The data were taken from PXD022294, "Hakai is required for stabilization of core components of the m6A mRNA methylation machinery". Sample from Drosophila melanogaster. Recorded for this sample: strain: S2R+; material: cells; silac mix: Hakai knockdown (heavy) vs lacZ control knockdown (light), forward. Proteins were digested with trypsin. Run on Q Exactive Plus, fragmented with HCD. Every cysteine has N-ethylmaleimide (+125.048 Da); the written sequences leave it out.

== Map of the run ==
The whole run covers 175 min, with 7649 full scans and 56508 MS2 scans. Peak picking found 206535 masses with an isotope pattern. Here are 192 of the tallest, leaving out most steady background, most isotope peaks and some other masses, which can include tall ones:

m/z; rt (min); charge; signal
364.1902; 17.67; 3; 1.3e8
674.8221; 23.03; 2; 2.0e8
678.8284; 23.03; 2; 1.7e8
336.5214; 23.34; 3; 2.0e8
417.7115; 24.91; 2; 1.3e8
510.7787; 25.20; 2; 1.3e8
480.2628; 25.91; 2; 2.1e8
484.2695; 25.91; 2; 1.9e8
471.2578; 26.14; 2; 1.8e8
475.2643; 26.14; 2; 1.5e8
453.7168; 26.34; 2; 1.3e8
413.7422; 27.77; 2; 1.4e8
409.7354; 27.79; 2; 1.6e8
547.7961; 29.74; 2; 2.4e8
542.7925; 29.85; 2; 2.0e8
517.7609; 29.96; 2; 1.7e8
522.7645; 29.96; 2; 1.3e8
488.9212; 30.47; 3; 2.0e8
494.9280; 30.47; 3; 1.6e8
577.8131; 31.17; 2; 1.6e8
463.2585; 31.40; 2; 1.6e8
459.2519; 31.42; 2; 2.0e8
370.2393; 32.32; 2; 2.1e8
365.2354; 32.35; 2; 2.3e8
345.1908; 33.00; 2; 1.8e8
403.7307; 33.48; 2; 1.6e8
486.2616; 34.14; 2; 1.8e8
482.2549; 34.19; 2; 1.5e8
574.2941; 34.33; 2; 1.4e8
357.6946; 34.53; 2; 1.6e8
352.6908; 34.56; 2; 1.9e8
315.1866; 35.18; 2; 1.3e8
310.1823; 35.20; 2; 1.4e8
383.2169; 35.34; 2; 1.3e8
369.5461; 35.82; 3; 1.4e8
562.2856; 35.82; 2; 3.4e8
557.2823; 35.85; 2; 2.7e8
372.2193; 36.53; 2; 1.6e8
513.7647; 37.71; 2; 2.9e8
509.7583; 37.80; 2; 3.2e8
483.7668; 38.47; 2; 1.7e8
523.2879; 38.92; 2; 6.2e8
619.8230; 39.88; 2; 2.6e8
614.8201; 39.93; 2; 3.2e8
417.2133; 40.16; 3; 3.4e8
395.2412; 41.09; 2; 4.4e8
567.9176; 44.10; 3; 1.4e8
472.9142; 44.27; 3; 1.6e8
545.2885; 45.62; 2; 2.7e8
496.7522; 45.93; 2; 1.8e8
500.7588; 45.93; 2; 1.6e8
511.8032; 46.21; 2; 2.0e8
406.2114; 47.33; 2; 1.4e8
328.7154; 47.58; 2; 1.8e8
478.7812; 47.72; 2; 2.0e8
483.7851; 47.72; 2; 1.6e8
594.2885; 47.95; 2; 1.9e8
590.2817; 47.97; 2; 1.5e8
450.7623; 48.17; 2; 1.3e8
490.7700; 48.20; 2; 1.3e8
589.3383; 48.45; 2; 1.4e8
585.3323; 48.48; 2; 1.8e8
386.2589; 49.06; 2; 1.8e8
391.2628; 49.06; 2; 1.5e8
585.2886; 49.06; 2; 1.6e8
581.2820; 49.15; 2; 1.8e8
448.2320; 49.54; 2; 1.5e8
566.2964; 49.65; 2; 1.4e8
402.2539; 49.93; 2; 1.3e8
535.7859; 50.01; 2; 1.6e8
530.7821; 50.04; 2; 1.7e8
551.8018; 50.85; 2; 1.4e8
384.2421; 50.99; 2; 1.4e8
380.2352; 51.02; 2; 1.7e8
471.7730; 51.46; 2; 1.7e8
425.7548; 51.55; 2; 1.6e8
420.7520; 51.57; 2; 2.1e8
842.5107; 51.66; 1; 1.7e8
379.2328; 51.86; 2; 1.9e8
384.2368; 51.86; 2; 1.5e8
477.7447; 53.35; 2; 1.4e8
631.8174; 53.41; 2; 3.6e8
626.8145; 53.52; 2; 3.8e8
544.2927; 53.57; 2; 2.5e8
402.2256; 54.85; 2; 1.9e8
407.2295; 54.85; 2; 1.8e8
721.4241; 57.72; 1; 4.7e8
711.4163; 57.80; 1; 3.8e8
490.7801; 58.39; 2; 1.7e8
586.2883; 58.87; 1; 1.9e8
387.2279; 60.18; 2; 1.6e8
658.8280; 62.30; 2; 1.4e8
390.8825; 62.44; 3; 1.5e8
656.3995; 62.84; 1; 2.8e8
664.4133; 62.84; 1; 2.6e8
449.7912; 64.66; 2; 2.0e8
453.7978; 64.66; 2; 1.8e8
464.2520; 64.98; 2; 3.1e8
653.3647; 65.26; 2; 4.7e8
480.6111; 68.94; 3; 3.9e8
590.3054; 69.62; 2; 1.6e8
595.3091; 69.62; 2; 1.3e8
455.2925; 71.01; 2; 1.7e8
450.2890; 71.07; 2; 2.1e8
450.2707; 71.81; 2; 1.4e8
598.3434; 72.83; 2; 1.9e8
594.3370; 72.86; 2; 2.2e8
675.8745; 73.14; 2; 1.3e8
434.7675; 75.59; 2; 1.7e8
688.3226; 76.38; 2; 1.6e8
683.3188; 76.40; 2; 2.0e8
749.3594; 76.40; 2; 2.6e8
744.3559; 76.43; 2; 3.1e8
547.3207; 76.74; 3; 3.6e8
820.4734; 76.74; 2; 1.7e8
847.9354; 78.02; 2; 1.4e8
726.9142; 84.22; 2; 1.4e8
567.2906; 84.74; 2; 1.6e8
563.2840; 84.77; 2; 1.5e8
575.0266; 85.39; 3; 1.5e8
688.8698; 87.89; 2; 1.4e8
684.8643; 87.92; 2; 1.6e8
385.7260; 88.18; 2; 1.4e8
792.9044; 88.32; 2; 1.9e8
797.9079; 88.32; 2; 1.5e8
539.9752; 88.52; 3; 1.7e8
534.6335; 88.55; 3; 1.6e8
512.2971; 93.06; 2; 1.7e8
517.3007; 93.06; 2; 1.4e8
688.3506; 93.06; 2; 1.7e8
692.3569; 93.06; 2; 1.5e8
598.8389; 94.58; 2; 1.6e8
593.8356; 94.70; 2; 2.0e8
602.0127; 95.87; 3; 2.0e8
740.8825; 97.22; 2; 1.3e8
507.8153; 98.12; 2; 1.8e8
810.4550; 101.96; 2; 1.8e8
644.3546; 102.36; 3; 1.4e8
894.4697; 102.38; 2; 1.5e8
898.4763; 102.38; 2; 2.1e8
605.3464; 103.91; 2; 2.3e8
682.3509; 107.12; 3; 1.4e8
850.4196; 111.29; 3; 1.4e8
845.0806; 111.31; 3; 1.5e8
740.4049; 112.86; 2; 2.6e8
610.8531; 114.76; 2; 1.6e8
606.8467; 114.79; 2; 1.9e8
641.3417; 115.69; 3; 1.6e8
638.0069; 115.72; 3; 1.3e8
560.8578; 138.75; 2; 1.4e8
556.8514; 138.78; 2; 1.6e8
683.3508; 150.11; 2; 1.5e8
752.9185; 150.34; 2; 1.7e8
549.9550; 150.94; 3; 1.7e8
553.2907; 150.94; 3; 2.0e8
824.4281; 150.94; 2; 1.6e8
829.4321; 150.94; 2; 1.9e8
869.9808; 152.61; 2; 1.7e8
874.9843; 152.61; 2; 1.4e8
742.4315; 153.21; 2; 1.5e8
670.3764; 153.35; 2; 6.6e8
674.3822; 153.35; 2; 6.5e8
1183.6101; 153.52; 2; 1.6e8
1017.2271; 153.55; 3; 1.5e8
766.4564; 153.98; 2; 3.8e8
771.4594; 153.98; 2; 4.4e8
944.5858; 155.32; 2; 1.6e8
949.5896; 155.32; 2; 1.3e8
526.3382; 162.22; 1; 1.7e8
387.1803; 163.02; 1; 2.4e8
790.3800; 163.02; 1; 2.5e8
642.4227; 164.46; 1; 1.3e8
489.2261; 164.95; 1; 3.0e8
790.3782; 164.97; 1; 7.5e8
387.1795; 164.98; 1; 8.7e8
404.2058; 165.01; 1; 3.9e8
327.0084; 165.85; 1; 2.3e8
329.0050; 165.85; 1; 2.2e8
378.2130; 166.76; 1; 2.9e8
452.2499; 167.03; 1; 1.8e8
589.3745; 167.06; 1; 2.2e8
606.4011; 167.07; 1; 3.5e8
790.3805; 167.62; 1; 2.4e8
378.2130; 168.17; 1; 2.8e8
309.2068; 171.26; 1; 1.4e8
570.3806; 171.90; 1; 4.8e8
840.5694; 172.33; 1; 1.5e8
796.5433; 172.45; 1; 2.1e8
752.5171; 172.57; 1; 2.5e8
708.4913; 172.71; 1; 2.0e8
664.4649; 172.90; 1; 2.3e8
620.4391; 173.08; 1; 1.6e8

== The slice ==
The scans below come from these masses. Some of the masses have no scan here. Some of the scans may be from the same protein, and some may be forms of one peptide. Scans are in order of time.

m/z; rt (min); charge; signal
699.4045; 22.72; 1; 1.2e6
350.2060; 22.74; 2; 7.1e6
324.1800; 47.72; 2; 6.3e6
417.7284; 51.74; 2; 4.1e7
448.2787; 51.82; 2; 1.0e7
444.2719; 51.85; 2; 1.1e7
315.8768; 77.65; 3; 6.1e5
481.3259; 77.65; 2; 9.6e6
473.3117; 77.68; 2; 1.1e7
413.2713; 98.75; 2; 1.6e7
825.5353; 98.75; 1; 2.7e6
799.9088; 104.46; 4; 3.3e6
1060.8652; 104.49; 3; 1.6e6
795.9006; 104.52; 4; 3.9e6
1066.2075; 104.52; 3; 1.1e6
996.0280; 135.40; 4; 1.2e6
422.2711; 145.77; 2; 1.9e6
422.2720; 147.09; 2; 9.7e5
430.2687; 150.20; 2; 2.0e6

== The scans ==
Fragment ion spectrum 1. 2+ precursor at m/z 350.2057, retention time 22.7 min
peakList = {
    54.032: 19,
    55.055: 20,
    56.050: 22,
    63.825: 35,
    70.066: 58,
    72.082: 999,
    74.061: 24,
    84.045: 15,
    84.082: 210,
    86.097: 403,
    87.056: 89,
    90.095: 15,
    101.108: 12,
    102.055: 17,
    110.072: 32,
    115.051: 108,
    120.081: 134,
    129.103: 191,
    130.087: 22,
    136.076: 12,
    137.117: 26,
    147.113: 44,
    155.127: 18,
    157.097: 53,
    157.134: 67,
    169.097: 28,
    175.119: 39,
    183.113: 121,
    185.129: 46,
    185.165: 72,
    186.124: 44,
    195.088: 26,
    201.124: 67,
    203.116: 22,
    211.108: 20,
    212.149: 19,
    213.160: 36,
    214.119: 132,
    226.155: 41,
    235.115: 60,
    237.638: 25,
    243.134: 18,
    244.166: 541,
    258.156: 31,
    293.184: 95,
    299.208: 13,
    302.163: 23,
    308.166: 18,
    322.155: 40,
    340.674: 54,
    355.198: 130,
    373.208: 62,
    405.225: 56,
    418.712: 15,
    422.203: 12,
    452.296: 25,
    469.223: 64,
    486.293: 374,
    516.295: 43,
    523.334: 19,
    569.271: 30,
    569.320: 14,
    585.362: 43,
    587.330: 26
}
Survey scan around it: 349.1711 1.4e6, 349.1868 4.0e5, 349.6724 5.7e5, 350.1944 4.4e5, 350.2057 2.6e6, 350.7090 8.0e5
Peptide: GGVLEPK (prob. 98%)
Protein: Actin-interacting protein 1 (flr, Q9VU68)
Peak annotations: imm(V) = 72.082, y2 = 244.166, imm(L/I) = 86.097, y4 = 486.293, imm(K-NH3) = 84.082, y1-H2O = 129.103, b3 = 214.119, y3-H2O = 355.198, b2 = 115.051, y5^2 = 293.184, a2 = 87.056, internal VL-CO = 185.165, y3 = 373.208, imm(P) = 70.066, internal GV = 157.097, y1 = 147.113, a3 = 186.124, y5 = 585.362, y2-H2O = 226.155, internal VL = 213.160, y1-NH3 = 130.087, internal LE = 243.134, imm(E) = 102.055, imm(E-H2O) = 84.045, imm(K) = 101.108

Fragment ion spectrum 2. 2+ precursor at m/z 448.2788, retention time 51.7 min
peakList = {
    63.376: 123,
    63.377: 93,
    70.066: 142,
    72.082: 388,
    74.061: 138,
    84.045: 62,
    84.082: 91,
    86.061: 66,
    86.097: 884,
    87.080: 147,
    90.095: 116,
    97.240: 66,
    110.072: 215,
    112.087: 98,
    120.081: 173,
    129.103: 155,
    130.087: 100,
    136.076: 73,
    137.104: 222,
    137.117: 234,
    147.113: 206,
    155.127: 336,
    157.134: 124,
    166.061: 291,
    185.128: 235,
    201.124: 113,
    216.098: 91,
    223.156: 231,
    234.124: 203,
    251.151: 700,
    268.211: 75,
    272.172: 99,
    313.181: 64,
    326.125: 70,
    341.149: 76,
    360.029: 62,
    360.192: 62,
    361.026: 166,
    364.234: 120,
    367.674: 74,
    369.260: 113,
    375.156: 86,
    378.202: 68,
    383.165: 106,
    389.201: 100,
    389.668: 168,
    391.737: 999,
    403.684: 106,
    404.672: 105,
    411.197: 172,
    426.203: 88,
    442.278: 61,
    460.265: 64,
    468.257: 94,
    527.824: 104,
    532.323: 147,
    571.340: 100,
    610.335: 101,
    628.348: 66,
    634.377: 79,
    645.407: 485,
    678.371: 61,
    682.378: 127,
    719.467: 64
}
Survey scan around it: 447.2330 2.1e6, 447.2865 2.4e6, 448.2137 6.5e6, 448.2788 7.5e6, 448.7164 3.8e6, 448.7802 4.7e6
Peptide: LHIYTLK(+8.01) (prob. 99%)
Protein: Actin-interacting protein 1 (flr, Q9VU68)
Peak annotations: y6^2 = 391.737, imm(L/I) = 86.097, b2 = 251.151, y5 = 645.407, y1 = 155.127, y1-H2O = 137.117, a2 = 223.156, imm(H) = 110.072, y4 = 532.323, imm(T) = 74.061, b3 = 364.234, y3 = 369.260, b5-H2O = 610.335, y2 = 268.211, imm(Y) = 136.076, internal IYT = 378.202, b5 = 628.348, internal IYT-H2O = 360.192

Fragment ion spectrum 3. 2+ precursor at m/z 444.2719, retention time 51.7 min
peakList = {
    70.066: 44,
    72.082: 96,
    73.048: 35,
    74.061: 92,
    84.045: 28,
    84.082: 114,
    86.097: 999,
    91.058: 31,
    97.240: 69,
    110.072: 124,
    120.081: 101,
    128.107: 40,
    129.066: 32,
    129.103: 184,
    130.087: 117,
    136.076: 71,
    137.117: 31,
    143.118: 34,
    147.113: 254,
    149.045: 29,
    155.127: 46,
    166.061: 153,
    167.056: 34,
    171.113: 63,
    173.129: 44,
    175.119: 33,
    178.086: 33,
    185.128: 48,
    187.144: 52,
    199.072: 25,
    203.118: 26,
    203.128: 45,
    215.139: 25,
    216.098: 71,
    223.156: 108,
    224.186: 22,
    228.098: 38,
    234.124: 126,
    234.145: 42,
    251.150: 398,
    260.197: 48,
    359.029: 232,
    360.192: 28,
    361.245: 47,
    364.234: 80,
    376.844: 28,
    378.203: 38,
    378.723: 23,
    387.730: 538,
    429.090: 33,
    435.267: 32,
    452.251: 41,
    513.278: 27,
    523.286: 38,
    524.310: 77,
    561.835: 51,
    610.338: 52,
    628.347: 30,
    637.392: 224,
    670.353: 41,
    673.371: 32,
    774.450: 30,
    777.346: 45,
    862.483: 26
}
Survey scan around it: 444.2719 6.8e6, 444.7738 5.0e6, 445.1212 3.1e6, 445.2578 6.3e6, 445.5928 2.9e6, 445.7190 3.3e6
Relative to scan 2, this peptide measures about 8.01 Da lighter. Shared peaks include scan 2's b2, b3 and b5. Shifted by that mass: scan 2's y1 to 147.113, y2 to 260.197, y3 to 361.245, y4 to 524.310, y5 to 637.392.
Peptide: LHIYTLK (prob. 99%)
Protein: Actin-interacting protein 1 (flr, Q9VU68)
Peak annotations: imm(L/I) = 86.097, y6^2 = 387.730, b2 = 251.150, y1 = 147.113, y5 = 637.392, y1-H2O = 129.103, imm(H) = 110.072, y1-NH3 = 130.087, imm(K-NH3) = 84.082, a2 = 223.156, imm(T) = 74.061, b3 = 364.234, y4 = 524.310, imm(Y) = 136.076, internal TL-CO = 187.144, b5-H2O = 610.338, y2 = 260.197, y3 = 361.245, internal IYT = 378.203, precursor-H2O^2 = 435.267, b5 = 628.347, y6 = 774.450, internal IYT-H2O = 360.192, internal TL = 215.139, y6-H2O^2 = 378.723

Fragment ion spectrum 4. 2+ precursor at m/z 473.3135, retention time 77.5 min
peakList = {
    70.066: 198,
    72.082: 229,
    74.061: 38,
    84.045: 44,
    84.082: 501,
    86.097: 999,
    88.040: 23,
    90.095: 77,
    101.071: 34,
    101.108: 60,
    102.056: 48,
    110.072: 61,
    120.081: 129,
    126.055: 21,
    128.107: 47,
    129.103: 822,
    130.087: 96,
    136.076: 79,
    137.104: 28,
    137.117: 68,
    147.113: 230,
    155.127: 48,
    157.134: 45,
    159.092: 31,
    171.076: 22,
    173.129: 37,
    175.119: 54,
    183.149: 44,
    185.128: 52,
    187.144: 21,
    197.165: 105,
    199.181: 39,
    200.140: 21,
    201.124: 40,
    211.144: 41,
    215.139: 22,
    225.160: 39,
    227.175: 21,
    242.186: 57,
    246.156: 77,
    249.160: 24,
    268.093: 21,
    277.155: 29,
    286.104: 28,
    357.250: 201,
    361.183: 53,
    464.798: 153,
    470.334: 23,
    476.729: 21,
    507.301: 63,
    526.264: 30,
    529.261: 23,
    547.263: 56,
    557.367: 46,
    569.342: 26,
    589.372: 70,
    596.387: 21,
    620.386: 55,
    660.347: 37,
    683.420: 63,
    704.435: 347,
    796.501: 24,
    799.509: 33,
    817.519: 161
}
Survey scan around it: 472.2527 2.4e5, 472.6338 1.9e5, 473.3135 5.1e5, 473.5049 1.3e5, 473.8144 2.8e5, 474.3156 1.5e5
Peptide: KIFSLPIK (prob. 99%)
Protein: Actin-interacting protein 1 (flr, Q9VU68)
Peak annotations: imm(L/I) = 86.097, y1-H2O = 129.103, imm(K-NH3) = 84.082, y6 = 704.435, y1 = 147.113, y3 = 357.250, imm(P) = 70.066, y7 = 817.519, precursor-NH3^2 = 464.798, imm(F) = 120.081, y1-NH3 = 130.087, b5 = 589.372, a1 = 101.108, b2 = 242.186, y5 = 557.367, internal LP-CO = 183.149, internal LP = 211.144, internal SL = 201.124, b2-NH3 = 225.160, internal SL-CO = 173.129, b7 = 799.509, y4 = 470.334

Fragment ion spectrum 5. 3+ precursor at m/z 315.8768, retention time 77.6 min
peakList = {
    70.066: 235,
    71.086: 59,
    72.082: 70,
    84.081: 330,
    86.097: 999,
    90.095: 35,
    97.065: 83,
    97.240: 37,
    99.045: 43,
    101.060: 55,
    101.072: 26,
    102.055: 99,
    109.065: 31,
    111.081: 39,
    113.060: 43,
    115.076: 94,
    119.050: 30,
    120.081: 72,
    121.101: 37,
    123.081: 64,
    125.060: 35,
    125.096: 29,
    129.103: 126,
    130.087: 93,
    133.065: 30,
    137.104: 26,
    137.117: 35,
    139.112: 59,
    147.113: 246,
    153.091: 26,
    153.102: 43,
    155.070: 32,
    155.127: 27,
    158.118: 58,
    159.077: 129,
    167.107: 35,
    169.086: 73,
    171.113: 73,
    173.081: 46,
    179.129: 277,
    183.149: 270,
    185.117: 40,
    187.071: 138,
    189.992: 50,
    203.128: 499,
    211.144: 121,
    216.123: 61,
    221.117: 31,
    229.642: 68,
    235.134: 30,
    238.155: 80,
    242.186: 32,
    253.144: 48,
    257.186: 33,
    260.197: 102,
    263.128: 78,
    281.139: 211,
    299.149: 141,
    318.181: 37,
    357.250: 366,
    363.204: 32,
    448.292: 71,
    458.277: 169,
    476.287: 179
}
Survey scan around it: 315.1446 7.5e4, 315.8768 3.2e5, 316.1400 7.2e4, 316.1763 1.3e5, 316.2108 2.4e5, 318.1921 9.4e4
Same neutral mass as scan 4, in a different charge state and at about the same time. Recurring here: that scan's b2, y1 and y3.
Peptide: KIFSLPIK (prob. 95%)
Protein: Actin-interacting protein 1 (flr, Q9VU68)
Peak annotations: imm(L/I) = 86.097, y3 = 357.250, imm(K-NH3) = 84.081, y3^2 = 179.129, internal LP-CO = 183.149, y1 = 147.113, imm(P) = 70.066, b4 = 476.287, b4-H2O = 458.277, y1-H2O = 129.103, internal LP = 211.144, y2 = 260.197, y1-NH3 = 130.087, imm(F) = 120.081, a4 = 448.292, b4-H2O^2 = 229.642, b2 = 242.186

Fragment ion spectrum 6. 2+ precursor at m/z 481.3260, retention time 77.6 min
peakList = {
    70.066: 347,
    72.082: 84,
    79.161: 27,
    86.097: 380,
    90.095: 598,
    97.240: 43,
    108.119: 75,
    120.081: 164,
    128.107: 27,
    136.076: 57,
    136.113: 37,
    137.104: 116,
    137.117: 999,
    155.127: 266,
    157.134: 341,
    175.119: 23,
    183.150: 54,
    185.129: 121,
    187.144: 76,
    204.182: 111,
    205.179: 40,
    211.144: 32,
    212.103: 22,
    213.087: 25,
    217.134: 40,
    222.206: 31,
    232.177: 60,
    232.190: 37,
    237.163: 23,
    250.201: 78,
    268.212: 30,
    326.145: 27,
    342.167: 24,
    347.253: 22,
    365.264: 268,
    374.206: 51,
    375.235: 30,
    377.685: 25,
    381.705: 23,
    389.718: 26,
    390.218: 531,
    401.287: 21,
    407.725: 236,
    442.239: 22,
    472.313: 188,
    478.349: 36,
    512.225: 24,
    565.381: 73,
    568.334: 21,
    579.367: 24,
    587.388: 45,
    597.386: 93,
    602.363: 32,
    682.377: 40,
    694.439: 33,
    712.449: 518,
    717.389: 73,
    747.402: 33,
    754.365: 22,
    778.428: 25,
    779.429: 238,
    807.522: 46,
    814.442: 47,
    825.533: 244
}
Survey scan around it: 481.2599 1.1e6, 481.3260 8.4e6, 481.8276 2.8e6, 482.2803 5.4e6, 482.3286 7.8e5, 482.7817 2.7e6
Peptide: K(+8.01)IFSLPIK(+8.01) (prob. 99%)
Protein: Actin-interacting protein 1 (flr, Q9VU68)
Peak annotations: y1-H2O = 137.117, y6 = 712.449, imm(L/I) = 86.097, imm(P) = 70.066, y3 = 365.264, y1 = 155.127, y7 = 825.533, imm(F) = 120.081, b5 = 597.386, b2 = 250.201, y5 = 565.381, b7 = 807.522, b2-H2O = 232.190, y4 = 478.349, b6 = 694.439, a2 = 222.206, y2 = 268.212, y3-H2O = 347.253

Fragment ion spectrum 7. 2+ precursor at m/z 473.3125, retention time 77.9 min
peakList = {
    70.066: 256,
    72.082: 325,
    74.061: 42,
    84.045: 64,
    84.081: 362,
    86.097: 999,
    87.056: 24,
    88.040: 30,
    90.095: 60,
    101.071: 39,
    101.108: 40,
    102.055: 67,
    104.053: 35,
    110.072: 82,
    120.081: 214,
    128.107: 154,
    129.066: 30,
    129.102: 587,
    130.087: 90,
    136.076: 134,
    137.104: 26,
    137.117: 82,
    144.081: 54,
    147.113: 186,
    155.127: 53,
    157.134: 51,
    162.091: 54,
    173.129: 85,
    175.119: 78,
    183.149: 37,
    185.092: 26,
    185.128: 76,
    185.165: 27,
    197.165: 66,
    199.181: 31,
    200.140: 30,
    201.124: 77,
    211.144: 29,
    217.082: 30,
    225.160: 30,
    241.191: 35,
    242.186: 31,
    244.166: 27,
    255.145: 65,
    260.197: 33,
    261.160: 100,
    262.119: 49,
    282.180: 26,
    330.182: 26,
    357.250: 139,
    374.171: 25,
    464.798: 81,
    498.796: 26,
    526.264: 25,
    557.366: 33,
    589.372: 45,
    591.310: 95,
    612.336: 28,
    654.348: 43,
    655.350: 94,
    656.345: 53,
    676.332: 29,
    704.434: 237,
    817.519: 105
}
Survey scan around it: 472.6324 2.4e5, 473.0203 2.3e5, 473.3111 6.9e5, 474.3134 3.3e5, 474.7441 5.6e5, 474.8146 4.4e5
Same neutral mass as scan 5, in a different charge state and at about the same time. Recurring here: scan 5's b2, y1, y2 and y3.
Peptide: KIFSLPIK (prob. 99%)
Protein: Actin-interacting protein 1 (flr, Q9VU68)
Peak annotations: imm(L/I) = 86.097, y1-H2O = 129.102, imm(K-NH3) = 84.081, imm(P) = 70.066, y6 = 704.434, imm(F) = 120.081, y1 = 147.113, y3 = 357.250, y7 = 817.519, internal IF = 261.160, y1-NH3 = 130.087, internal SL-CO = 173.129, precursor-NH3^2 = 464.798, internal SL = 201.124, b5 = 589.372, a1 = 101.108, internal LP-CO = 183.149, y2 = 260.197, y5 = 557.366, b2 = 242.186, b2-NH3 = 225.160, internal LP = 211.144

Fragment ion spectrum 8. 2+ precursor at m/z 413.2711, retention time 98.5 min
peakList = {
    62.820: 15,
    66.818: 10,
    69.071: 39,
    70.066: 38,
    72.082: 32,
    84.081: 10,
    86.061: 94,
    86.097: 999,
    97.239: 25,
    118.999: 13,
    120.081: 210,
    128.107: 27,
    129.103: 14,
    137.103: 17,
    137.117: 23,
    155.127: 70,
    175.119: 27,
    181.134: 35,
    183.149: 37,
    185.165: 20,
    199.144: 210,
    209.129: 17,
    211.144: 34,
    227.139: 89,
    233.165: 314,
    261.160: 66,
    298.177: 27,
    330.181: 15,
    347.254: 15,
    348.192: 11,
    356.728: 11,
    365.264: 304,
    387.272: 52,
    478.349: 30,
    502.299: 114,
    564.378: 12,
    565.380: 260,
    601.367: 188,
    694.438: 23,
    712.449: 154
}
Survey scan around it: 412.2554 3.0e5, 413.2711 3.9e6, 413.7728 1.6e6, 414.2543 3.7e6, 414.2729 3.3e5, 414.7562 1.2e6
Compared with scan 6, the neutral mass is about 136.11 Da lighter. Recurring here: scan 6's y1, y3, y4, y5 and y6.
Peptide: IFSLPIK(+8.01) (prob. 99%)
Protein: Actin-interacting protein 1 (flr, Q9VU68)
Peak annotations: imm(L/I) = 86.097, a2 = 233.165, y3 = 365.264, y5 = 565.380, imm(F) = 120.081, y6 = 712.449, y1 = 155.127, b2 = 261.160, imm(P) = 70.066, internal LP-CO = 183.149, internal LP = 211.144, y4 = 478.349, internal SLP = 298.177, y1-H2O = 137.117, y6-H2O = 694.438, b3-H2O = 330.181, y3-H2O = 347.254, b3 = 348.192, y6^2 = 356.728

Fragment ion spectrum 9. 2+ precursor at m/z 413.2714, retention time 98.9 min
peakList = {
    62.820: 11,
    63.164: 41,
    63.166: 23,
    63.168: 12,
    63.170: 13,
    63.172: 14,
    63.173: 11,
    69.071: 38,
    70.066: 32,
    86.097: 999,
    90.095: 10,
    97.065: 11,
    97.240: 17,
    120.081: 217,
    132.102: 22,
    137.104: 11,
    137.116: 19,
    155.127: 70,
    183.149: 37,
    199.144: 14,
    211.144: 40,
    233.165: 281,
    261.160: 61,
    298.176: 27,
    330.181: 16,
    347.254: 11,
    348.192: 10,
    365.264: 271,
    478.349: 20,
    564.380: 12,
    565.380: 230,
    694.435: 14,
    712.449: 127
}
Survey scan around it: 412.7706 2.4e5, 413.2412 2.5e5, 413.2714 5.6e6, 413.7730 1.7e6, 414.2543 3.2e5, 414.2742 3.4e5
Same precursor as scan 8 and at about the same time. The peaks in common include that scan's b2, b3, y1, y3, y4, y5 and y6.
Peptide: IFSLPIK(+8.01) (prob. 99%)
Protein: Actin-interacting protein 1 (flr, Q9VU68)
Peak annotations: imm(L/I) = 86.097, a2 = 233.165, y3 = 365.264, y5 = 565.380, imm(F) = 120.081, y6 = 712.449, y1 = 155.127, b2 = 261.160, internal LP = 211.144, internal LP-CO = 183.149, imm(P) = 70.066, internal SLP = 298.176, y4 = 478.349, y1-H2O = 137.116, b3-H2O = 330.181, y6-H2O = 694.435, y3-H2O = 347.254, b3 = 348.192

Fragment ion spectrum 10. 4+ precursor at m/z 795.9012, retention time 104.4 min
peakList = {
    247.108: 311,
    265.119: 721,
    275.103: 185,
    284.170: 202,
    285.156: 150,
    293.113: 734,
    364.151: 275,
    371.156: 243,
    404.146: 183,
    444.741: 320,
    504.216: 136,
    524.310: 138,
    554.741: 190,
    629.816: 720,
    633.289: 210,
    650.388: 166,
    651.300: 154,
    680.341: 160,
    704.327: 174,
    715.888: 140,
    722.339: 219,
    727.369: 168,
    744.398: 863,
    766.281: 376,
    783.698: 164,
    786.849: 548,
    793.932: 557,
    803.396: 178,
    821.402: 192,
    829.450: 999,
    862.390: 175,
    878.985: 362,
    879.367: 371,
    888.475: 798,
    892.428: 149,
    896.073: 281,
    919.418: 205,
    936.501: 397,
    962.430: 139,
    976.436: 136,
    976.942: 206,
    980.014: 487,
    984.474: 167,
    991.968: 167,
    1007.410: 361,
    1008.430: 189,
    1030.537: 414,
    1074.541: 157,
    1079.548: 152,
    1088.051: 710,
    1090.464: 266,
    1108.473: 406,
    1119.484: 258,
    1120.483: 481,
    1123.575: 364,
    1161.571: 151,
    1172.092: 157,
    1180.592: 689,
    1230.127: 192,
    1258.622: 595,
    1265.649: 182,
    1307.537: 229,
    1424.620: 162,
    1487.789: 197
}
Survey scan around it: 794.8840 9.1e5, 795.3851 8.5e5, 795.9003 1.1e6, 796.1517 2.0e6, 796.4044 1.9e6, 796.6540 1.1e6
Peptide: YEASSIAVNADTSDVAVGGDDQKLHIYTLK (prob. 99%)
Protein: Actin-interacting protein 1 (flr, Q9VU68)
Peak annotations: y15^2 = 829.450, y13^2 = 744.398, b2 = 293.113, a2 = 265.119, y20^2 = 1088.051, y22^2 = 1180.592, y14^2 = 793.932, y18^2 = 980.014, y19^2 = 1030.537, y17^2 = 936.501, y21^2 = 1123.575, y16^2 = 878.985, b3 = 364.151, b7 = 722.339, b6-H2O = 633.289, y13 = 1487.789, b8 = 821.402, y23^2 = 1230.127, b2-H2O = 275.103, y24^2 = 1265.649, b8-H2O = 803.396, b7-H2O = 704.327, b14 = 1424.620, b6 = 651.300, y20-NH3^2 = 1079.548, internal AVN = 285.156, y12^2 = 715.888, y4 = 524.310

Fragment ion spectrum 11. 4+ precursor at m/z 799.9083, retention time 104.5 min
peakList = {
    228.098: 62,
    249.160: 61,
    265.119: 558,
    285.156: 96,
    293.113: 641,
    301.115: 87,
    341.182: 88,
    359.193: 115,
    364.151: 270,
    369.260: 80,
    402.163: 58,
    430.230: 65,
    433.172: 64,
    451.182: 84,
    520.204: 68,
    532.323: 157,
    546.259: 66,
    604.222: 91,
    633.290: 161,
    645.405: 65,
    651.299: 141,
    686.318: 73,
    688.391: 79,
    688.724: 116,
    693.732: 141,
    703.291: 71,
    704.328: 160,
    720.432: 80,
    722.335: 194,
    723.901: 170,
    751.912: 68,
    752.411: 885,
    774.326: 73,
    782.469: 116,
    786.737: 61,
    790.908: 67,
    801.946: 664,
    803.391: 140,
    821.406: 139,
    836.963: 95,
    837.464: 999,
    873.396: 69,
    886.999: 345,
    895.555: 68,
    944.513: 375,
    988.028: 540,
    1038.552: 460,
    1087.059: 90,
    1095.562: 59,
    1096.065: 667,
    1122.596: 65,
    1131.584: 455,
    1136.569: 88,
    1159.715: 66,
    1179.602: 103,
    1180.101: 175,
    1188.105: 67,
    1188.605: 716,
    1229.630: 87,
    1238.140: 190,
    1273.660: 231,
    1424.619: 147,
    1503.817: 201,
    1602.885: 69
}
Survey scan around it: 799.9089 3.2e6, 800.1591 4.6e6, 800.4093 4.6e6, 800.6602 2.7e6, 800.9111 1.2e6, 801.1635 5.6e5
Relative to scan 10, this peptide measures about 16.03 Da heavier. The peaks in common include scan 10's b2, b3, b6, b7, b8 and b14. Shifted by that mass, divided by the ion's charge: that scan's y12^2 to 723.901, y13 to 1503.817, y13^2 to 752.411, y14^2 to 801.946, y15^2 to 837.464.
Peptide: YEASSIAVNADTSDVAVGGDDQK(+8.01)LHIYTLK(+8.01) (prob. 99%)
Protein: Actin-interacting protein 1 (flr, Q9VU68)
Peak annotations: y15^2 = 837.464, y13^2 = 752.411, y22^2 = 1188.605, y20^2 = 1096.065, y14^2 = 801.946, b2 = 293.113, a2 = 265.119, y18^2 = 988.028, y19^2 = 1038.552, y21^2 = 1131.584, y17^2 = 944.513, y16^2 = 886.999, b3 = 364.151, y24^2 = 1273.660, y13 = 1503.817, b7 = 722.335, y23^2 = 1238.140, y22-NH3^2 = 1180.101, y12^2 = 723.901, b6-H2O = 633.290, b7-H2O = 704.328, y4 = 532.323, b14 = 1424.619, b6 = 651.299, b8-H2O = 803.391, b8 = 821.406, y6 = 782.469, internal ASSI = 359.193, y22-H2O^2 = 1179.602, internal AVN = 285.156, y20-H2O^2 = 1087.059, internal NAD = 301.115, y23-NH3^2 = 1229.630, b4 = 451.182, y3 = 369.260, y14 = 1602.885, b5-H2O = 520.204, y7 = 895.555, y9 = 1159.715, y5 = 645.405, b4-H2O = 433.172, internal NADT = 402.163

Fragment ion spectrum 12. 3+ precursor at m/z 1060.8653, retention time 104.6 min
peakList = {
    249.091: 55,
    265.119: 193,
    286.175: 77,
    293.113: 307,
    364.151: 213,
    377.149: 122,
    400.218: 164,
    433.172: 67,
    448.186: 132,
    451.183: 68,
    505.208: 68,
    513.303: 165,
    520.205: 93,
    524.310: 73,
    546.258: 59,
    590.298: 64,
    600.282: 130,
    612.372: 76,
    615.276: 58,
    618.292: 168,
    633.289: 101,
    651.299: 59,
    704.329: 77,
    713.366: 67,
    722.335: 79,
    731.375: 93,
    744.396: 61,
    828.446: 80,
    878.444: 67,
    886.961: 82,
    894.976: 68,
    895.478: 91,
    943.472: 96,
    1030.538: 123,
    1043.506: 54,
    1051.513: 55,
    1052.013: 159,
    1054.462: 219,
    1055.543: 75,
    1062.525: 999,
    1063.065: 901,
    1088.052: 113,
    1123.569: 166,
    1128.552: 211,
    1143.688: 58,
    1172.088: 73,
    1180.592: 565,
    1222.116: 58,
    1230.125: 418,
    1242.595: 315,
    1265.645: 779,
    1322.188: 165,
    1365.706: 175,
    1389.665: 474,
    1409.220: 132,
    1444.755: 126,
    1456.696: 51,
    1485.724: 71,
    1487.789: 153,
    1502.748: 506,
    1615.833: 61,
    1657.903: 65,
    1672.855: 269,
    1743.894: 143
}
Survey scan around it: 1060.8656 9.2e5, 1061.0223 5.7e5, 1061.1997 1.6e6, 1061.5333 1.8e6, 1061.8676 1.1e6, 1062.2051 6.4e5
The same neutral mass as scan 10, at another charge and at about the same time. Shared peaks include scan 10's y13, y13^2, y19^2, y20^2, y21^2, y22^2, y23^2 and y24^2.
Peptide: YEASSIAVNADTSDVAVGGDDQKLHIYTLK (prob. 90%)
Protein: Actin-interacting protein 1 (flr, Q9VU68)
Peak annotations: y24^2 = 1265.645, y22^2 = 1180.592, y23^2 = 1230.125, b2 = 293.113, b3 = 364.151, a2 = 265.119, y26^2 = 1365.706, y21^2 = 1123.569, y25^2 = 1322.188, y13 = 1487.789, y27^2 = 1409.220, y19^2 = 1030.538, y20^2 = 1088.052, b6-H2O = 633.289, b5-H2O = 520.205, b7 = 722.335, b7-H2O = 704.329, y4 = 524.310, y22-NH3^2 = 1172.088, b4 = 451.183, b4-H2O = 433.172, y15 = 1657.903, y13^2 = 744.396, b6 = 651.299, y9 = 1143.688

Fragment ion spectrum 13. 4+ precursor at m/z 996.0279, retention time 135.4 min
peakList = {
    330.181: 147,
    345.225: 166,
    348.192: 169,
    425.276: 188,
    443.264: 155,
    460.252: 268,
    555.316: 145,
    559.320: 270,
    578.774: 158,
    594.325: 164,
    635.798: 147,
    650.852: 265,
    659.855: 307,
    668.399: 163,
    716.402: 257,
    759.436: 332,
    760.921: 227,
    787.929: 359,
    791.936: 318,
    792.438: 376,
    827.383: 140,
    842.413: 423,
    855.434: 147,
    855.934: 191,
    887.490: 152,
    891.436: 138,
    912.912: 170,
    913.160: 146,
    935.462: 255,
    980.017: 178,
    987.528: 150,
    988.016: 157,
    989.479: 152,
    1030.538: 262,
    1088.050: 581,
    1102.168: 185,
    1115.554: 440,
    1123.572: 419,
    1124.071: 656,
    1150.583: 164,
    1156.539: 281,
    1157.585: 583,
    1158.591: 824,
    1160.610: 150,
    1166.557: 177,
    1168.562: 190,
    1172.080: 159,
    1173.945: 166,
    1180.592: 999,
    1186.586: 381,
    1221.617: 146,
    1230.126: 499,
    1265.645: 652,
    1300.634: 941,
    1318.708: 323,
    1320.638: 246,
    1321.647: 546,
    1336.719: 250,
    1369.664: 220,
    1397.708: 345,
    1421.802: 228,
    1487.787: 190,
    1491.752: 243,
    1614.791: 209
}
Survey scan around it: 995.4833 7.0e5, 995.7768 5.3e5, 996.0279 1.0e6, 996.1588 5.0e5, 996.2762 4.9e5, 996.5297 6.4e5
Peptide: IFSLPIKYEASSIAVNADTSDVAVGGDDQKLHIYTLK at M+2 (prob. 90%)
Protein: Actin-interacting protein 1 (flr, Q9VU68)
Peak annotations: y22^2 = 1180.592, y21^2 M+1 = 1124.071, y24^2 = 1265.645, y20^2 = 1088.050, y23^2 = 1230.126, y21^2 = 1123.572, b12-H2O = 1318.708, b12-H2O^2 = 659.855, y19^2 = 1030.538, b13-H2O^2 = 716.402, b12 = 1336.719, b14^2 = 760.921, y13 = 1487.787, y18^2 = 980.017, b3 = 348.192, y22-NH3^2 = 1172.080, b4-H2O = 443.264, b3-H2O = 330.181, y23-NH3^2 = 1221.617

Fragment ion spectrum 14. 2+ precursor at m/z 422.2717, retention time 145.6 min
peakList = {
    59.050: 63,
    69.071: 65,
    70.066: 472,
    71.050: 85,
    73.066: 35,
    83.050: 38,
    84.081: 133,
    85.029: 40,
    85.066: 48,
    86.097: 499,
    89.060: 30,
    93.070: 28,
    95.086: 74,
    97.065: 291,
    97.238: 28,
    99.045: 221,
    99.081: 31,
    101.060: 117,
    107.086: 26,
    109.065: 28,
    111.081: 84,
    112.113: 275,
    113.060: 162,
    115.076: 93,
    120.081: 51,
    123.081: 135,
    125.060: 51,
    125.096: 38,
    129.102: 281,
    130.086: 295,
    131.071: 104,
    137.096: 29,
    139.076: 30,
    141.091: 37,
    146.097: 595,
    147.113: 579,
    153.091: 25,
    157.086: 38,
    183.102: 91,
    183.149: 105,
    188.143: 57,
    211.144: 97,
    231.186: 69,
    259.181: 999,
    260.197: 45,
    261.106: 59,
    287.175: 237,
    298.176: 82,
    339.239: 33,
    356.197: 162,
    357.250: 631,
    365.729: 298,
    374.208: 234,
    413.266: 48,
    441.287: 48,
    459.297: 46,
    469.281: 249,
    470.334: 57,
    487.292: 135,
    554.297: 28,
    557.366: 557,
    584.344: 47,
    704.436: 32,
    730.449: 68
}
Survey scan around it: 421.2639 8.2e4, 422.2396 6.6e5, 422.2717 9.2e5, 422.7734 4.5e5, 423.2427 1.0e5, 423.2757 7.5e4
Compared with scan 5, the neutral mass is about 102.08 Da lighter. Recurring here: scan 5's y1, y2 and y3. Moved by the same mass: that scan's b4 to 374.208 (b3 here).
Peptide: (+26.02)-IFSLPIK (prob. 80%); alternatively other (prob. 20%)
Protein: Actin-interacting protein 1 (flr, Q9VU68), if the peptide is right
Peak annotations: a2 = 259.181, y3 = 357.250, y1 = 147.113, y5 = 557.366, imm(L/I) = 86.097, imm(P) = 70.066, y1-NH3 = 130.086, y1-H2O = 129.102, a1 = 112.113, b4-H2O = 469.281, b2 = 287.175, b3 = 374.208, b3-H2O = 356.197, b4 = 487.292, imm(K-NH3) = 84.081, internal LP-CO = 183.149, internal LP = 211.144, internal SLP = 298.176, y4 = 470.334, imm(F) = 120.081, precursor-H2O^2 = 413.266, b5 = 584.344, a4 = 459.297, y2 = 260.197, y3-H2O = 339.239, y6 = 704.436

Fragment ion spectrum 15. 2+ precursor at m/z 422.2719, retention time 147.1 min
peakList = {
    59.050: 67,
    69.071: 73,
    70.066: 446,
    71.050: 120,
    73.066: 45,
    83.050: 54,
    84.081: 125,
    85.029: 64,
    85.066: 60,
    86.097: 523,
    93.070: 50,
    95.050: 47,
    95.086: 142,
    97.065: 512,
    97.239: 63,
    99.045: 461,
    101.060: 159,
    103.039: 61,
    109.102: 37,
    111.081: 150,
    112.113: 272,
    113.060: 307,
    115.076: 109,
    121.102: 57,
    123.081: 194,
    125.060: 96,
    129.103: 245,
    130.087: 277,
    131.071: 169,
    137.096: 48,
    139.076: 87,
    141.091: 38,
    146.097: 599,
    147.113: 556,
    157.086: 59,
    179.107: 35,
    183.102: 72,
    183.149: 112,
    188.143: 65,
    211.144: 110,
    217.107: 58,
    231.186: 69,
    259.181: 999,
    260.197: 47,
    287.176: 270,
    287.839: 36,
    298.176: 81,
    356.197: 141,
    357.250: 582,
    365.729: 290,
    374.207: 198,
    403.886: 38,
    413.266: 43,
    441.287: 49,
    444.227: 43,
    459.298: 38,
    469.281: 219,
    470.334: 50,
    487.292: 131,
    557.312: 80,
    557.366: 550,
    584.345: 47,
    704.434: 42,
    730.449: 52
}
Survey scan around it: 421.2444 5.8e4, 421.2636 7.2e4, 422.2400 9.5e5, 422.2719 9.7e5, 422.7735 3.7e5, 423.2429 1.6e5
Against scan 5, this peptide measures about 102.08 Da lighter. The peaks in common include that scan's y1, y2 and y3. Shifted by that mass: that scan's b4 to 374.207 (b3 here).
Peptide: (+26.02)-IFSLPIK (prob. 80%); alternatively other (prob. 20%)
Protein: Actin-interacting protein 1 (flr, Q9VU68), if the peptide is right
Peak annotations: a2 = 259.181, y3 = 357.250, y1 = 147.113, y5 = 557.366, imm(L/I) = 86.097, imm(P) = 70.066, y1-NH3 = 130.087, a1 = 112.113, b2 = 287.176, y1-H2O = 129.103, b4-H2O = 469.281, b3 = 374.207, b3-H2O = 356.197, b4 = 487.292, imm(K-NH3) = 84.081, internal LP-CO = 183.149, internal LP = 211.144, internal SLP = 298.176, y4 = 470.334, y2 = 260.197, b5 = 584.345, precursor-H2O^2 = 413.266, y6 = 704.434, a4 = 459.298

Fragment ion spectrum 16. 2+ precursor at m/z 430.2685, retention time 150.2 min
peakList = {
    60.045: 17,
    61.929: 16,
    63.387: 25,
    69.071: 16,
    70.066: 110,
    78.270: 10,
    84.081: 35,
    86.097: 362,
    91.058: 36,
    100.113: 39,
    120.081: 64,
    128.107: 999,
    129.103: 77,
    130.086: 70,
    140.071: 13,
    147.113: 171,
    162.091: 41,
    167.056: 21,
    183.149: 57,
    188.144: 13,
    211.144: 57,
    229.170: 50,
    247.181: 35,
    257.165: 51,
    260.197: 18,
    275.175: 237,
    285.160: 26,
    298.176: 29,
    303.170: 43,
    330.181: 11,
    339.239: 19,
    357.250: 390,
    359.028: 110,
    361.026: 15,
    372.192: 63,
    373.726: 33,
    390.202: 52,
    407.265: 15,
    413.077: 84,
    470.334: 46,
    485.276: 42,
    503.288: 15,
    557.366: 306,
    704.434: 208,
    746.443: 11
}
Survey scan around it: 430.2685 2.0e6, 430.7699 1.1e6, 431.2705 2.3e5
Compared with scan 5, this peptide measures about 86.09 Da lighter. The peaks in common include scan 5's y1, y2 and y3. Moved by the same mass: scan 5's b4 to 390.202 (b3 here).
Peptide: (+42.01)-IFSLPIK (prob. 85%); alternatively other (prob. 15%)
Protein: Actin-interacting protein 1 (flr, Q9VU68)
Peak annotations: a1 = 128.107, y3 = 357.250, imm(L/I) = 86.097, y5 = 557.366, a2 = 275.175, y6 = 704.434, y1 = 147.113, imm(P) = 70.066, y1-H2O = 129.103, y1-NH3 = 130.086, imm(F) = 120.081, b3-H2O = 372.192, internal LP = 211.144, internal LP-CO = 183.149, b3 = 390.202, y4 = 470.334, b2 = 303.170, b4-H2O = 485.276, imm(K-NH3) = 84.081, internal SLP = 298.176, b2-H2O = 285.160, y3-H2O = 339.239, y2 = 260.197, imm(S) = 60.045, b4 = 503.288

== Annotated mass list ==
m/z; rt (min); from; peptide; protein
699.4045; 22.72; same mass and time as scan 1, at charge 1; GGVLEPK; flr
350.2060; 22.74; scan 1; GGVLEPK; flr
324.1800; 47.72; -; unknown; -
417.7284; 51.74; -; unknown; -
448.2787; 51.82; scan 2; LHIYTLK(+8.01); flr
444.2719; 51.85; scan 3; LHIYTLK; flr
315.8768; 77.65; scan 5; KIFSLPIK; flr
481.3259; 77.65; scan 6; K(+8.01)IFSLPIK(+8.01); flr
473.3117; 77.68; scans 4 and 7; KIFSLPIK; flr
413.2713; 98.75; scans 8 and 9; IFSLPIK(+8.01); flr
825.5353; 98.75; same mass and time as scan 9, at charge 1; IFSLPIK(+8.01); flr
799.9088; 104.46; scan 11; YEASSIAVNADTSDVAVGGDDQK(+8.01)LHIYTLK(+8.01); flr
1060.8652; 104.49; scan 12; YEASSIAVNADTSDVAVGGDDQKLHIYTLK; flr
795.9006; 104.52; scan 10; YEASSIAVNADTSDVAVGGDDQKLHIYTLK; flr
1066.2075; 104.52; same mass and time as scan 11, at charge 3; YEASSIAVNADTSDVAVGGDDQK(+8.01)LHIYTLK(+8.01); flr
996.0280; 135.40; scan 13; IFSLPIKYEASSIAVNADTSDVAVGGDDQKLHIYTLK at M+2; flr
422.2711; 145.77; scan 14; (+26.02)-IFSLPIK (uncertain); flr, if the peptide is right
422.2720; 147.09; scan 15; (+26.02)-IFSLPIK (uncertain); flr, if the peptide is right
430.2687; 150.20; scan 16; (+42.01)-IFSLPIK; flr

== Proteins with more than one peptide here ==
- Scans 1, 2, 3, 4, 5, 6, 7, 8, 9, 10, 11, 12, 13 and 16: 6 peptides of Actin-interacting protein 1 (flr, Q9VU68). These scans cover residues 439-483 of its 608 residues. Scans 14 and 15 may belong here too.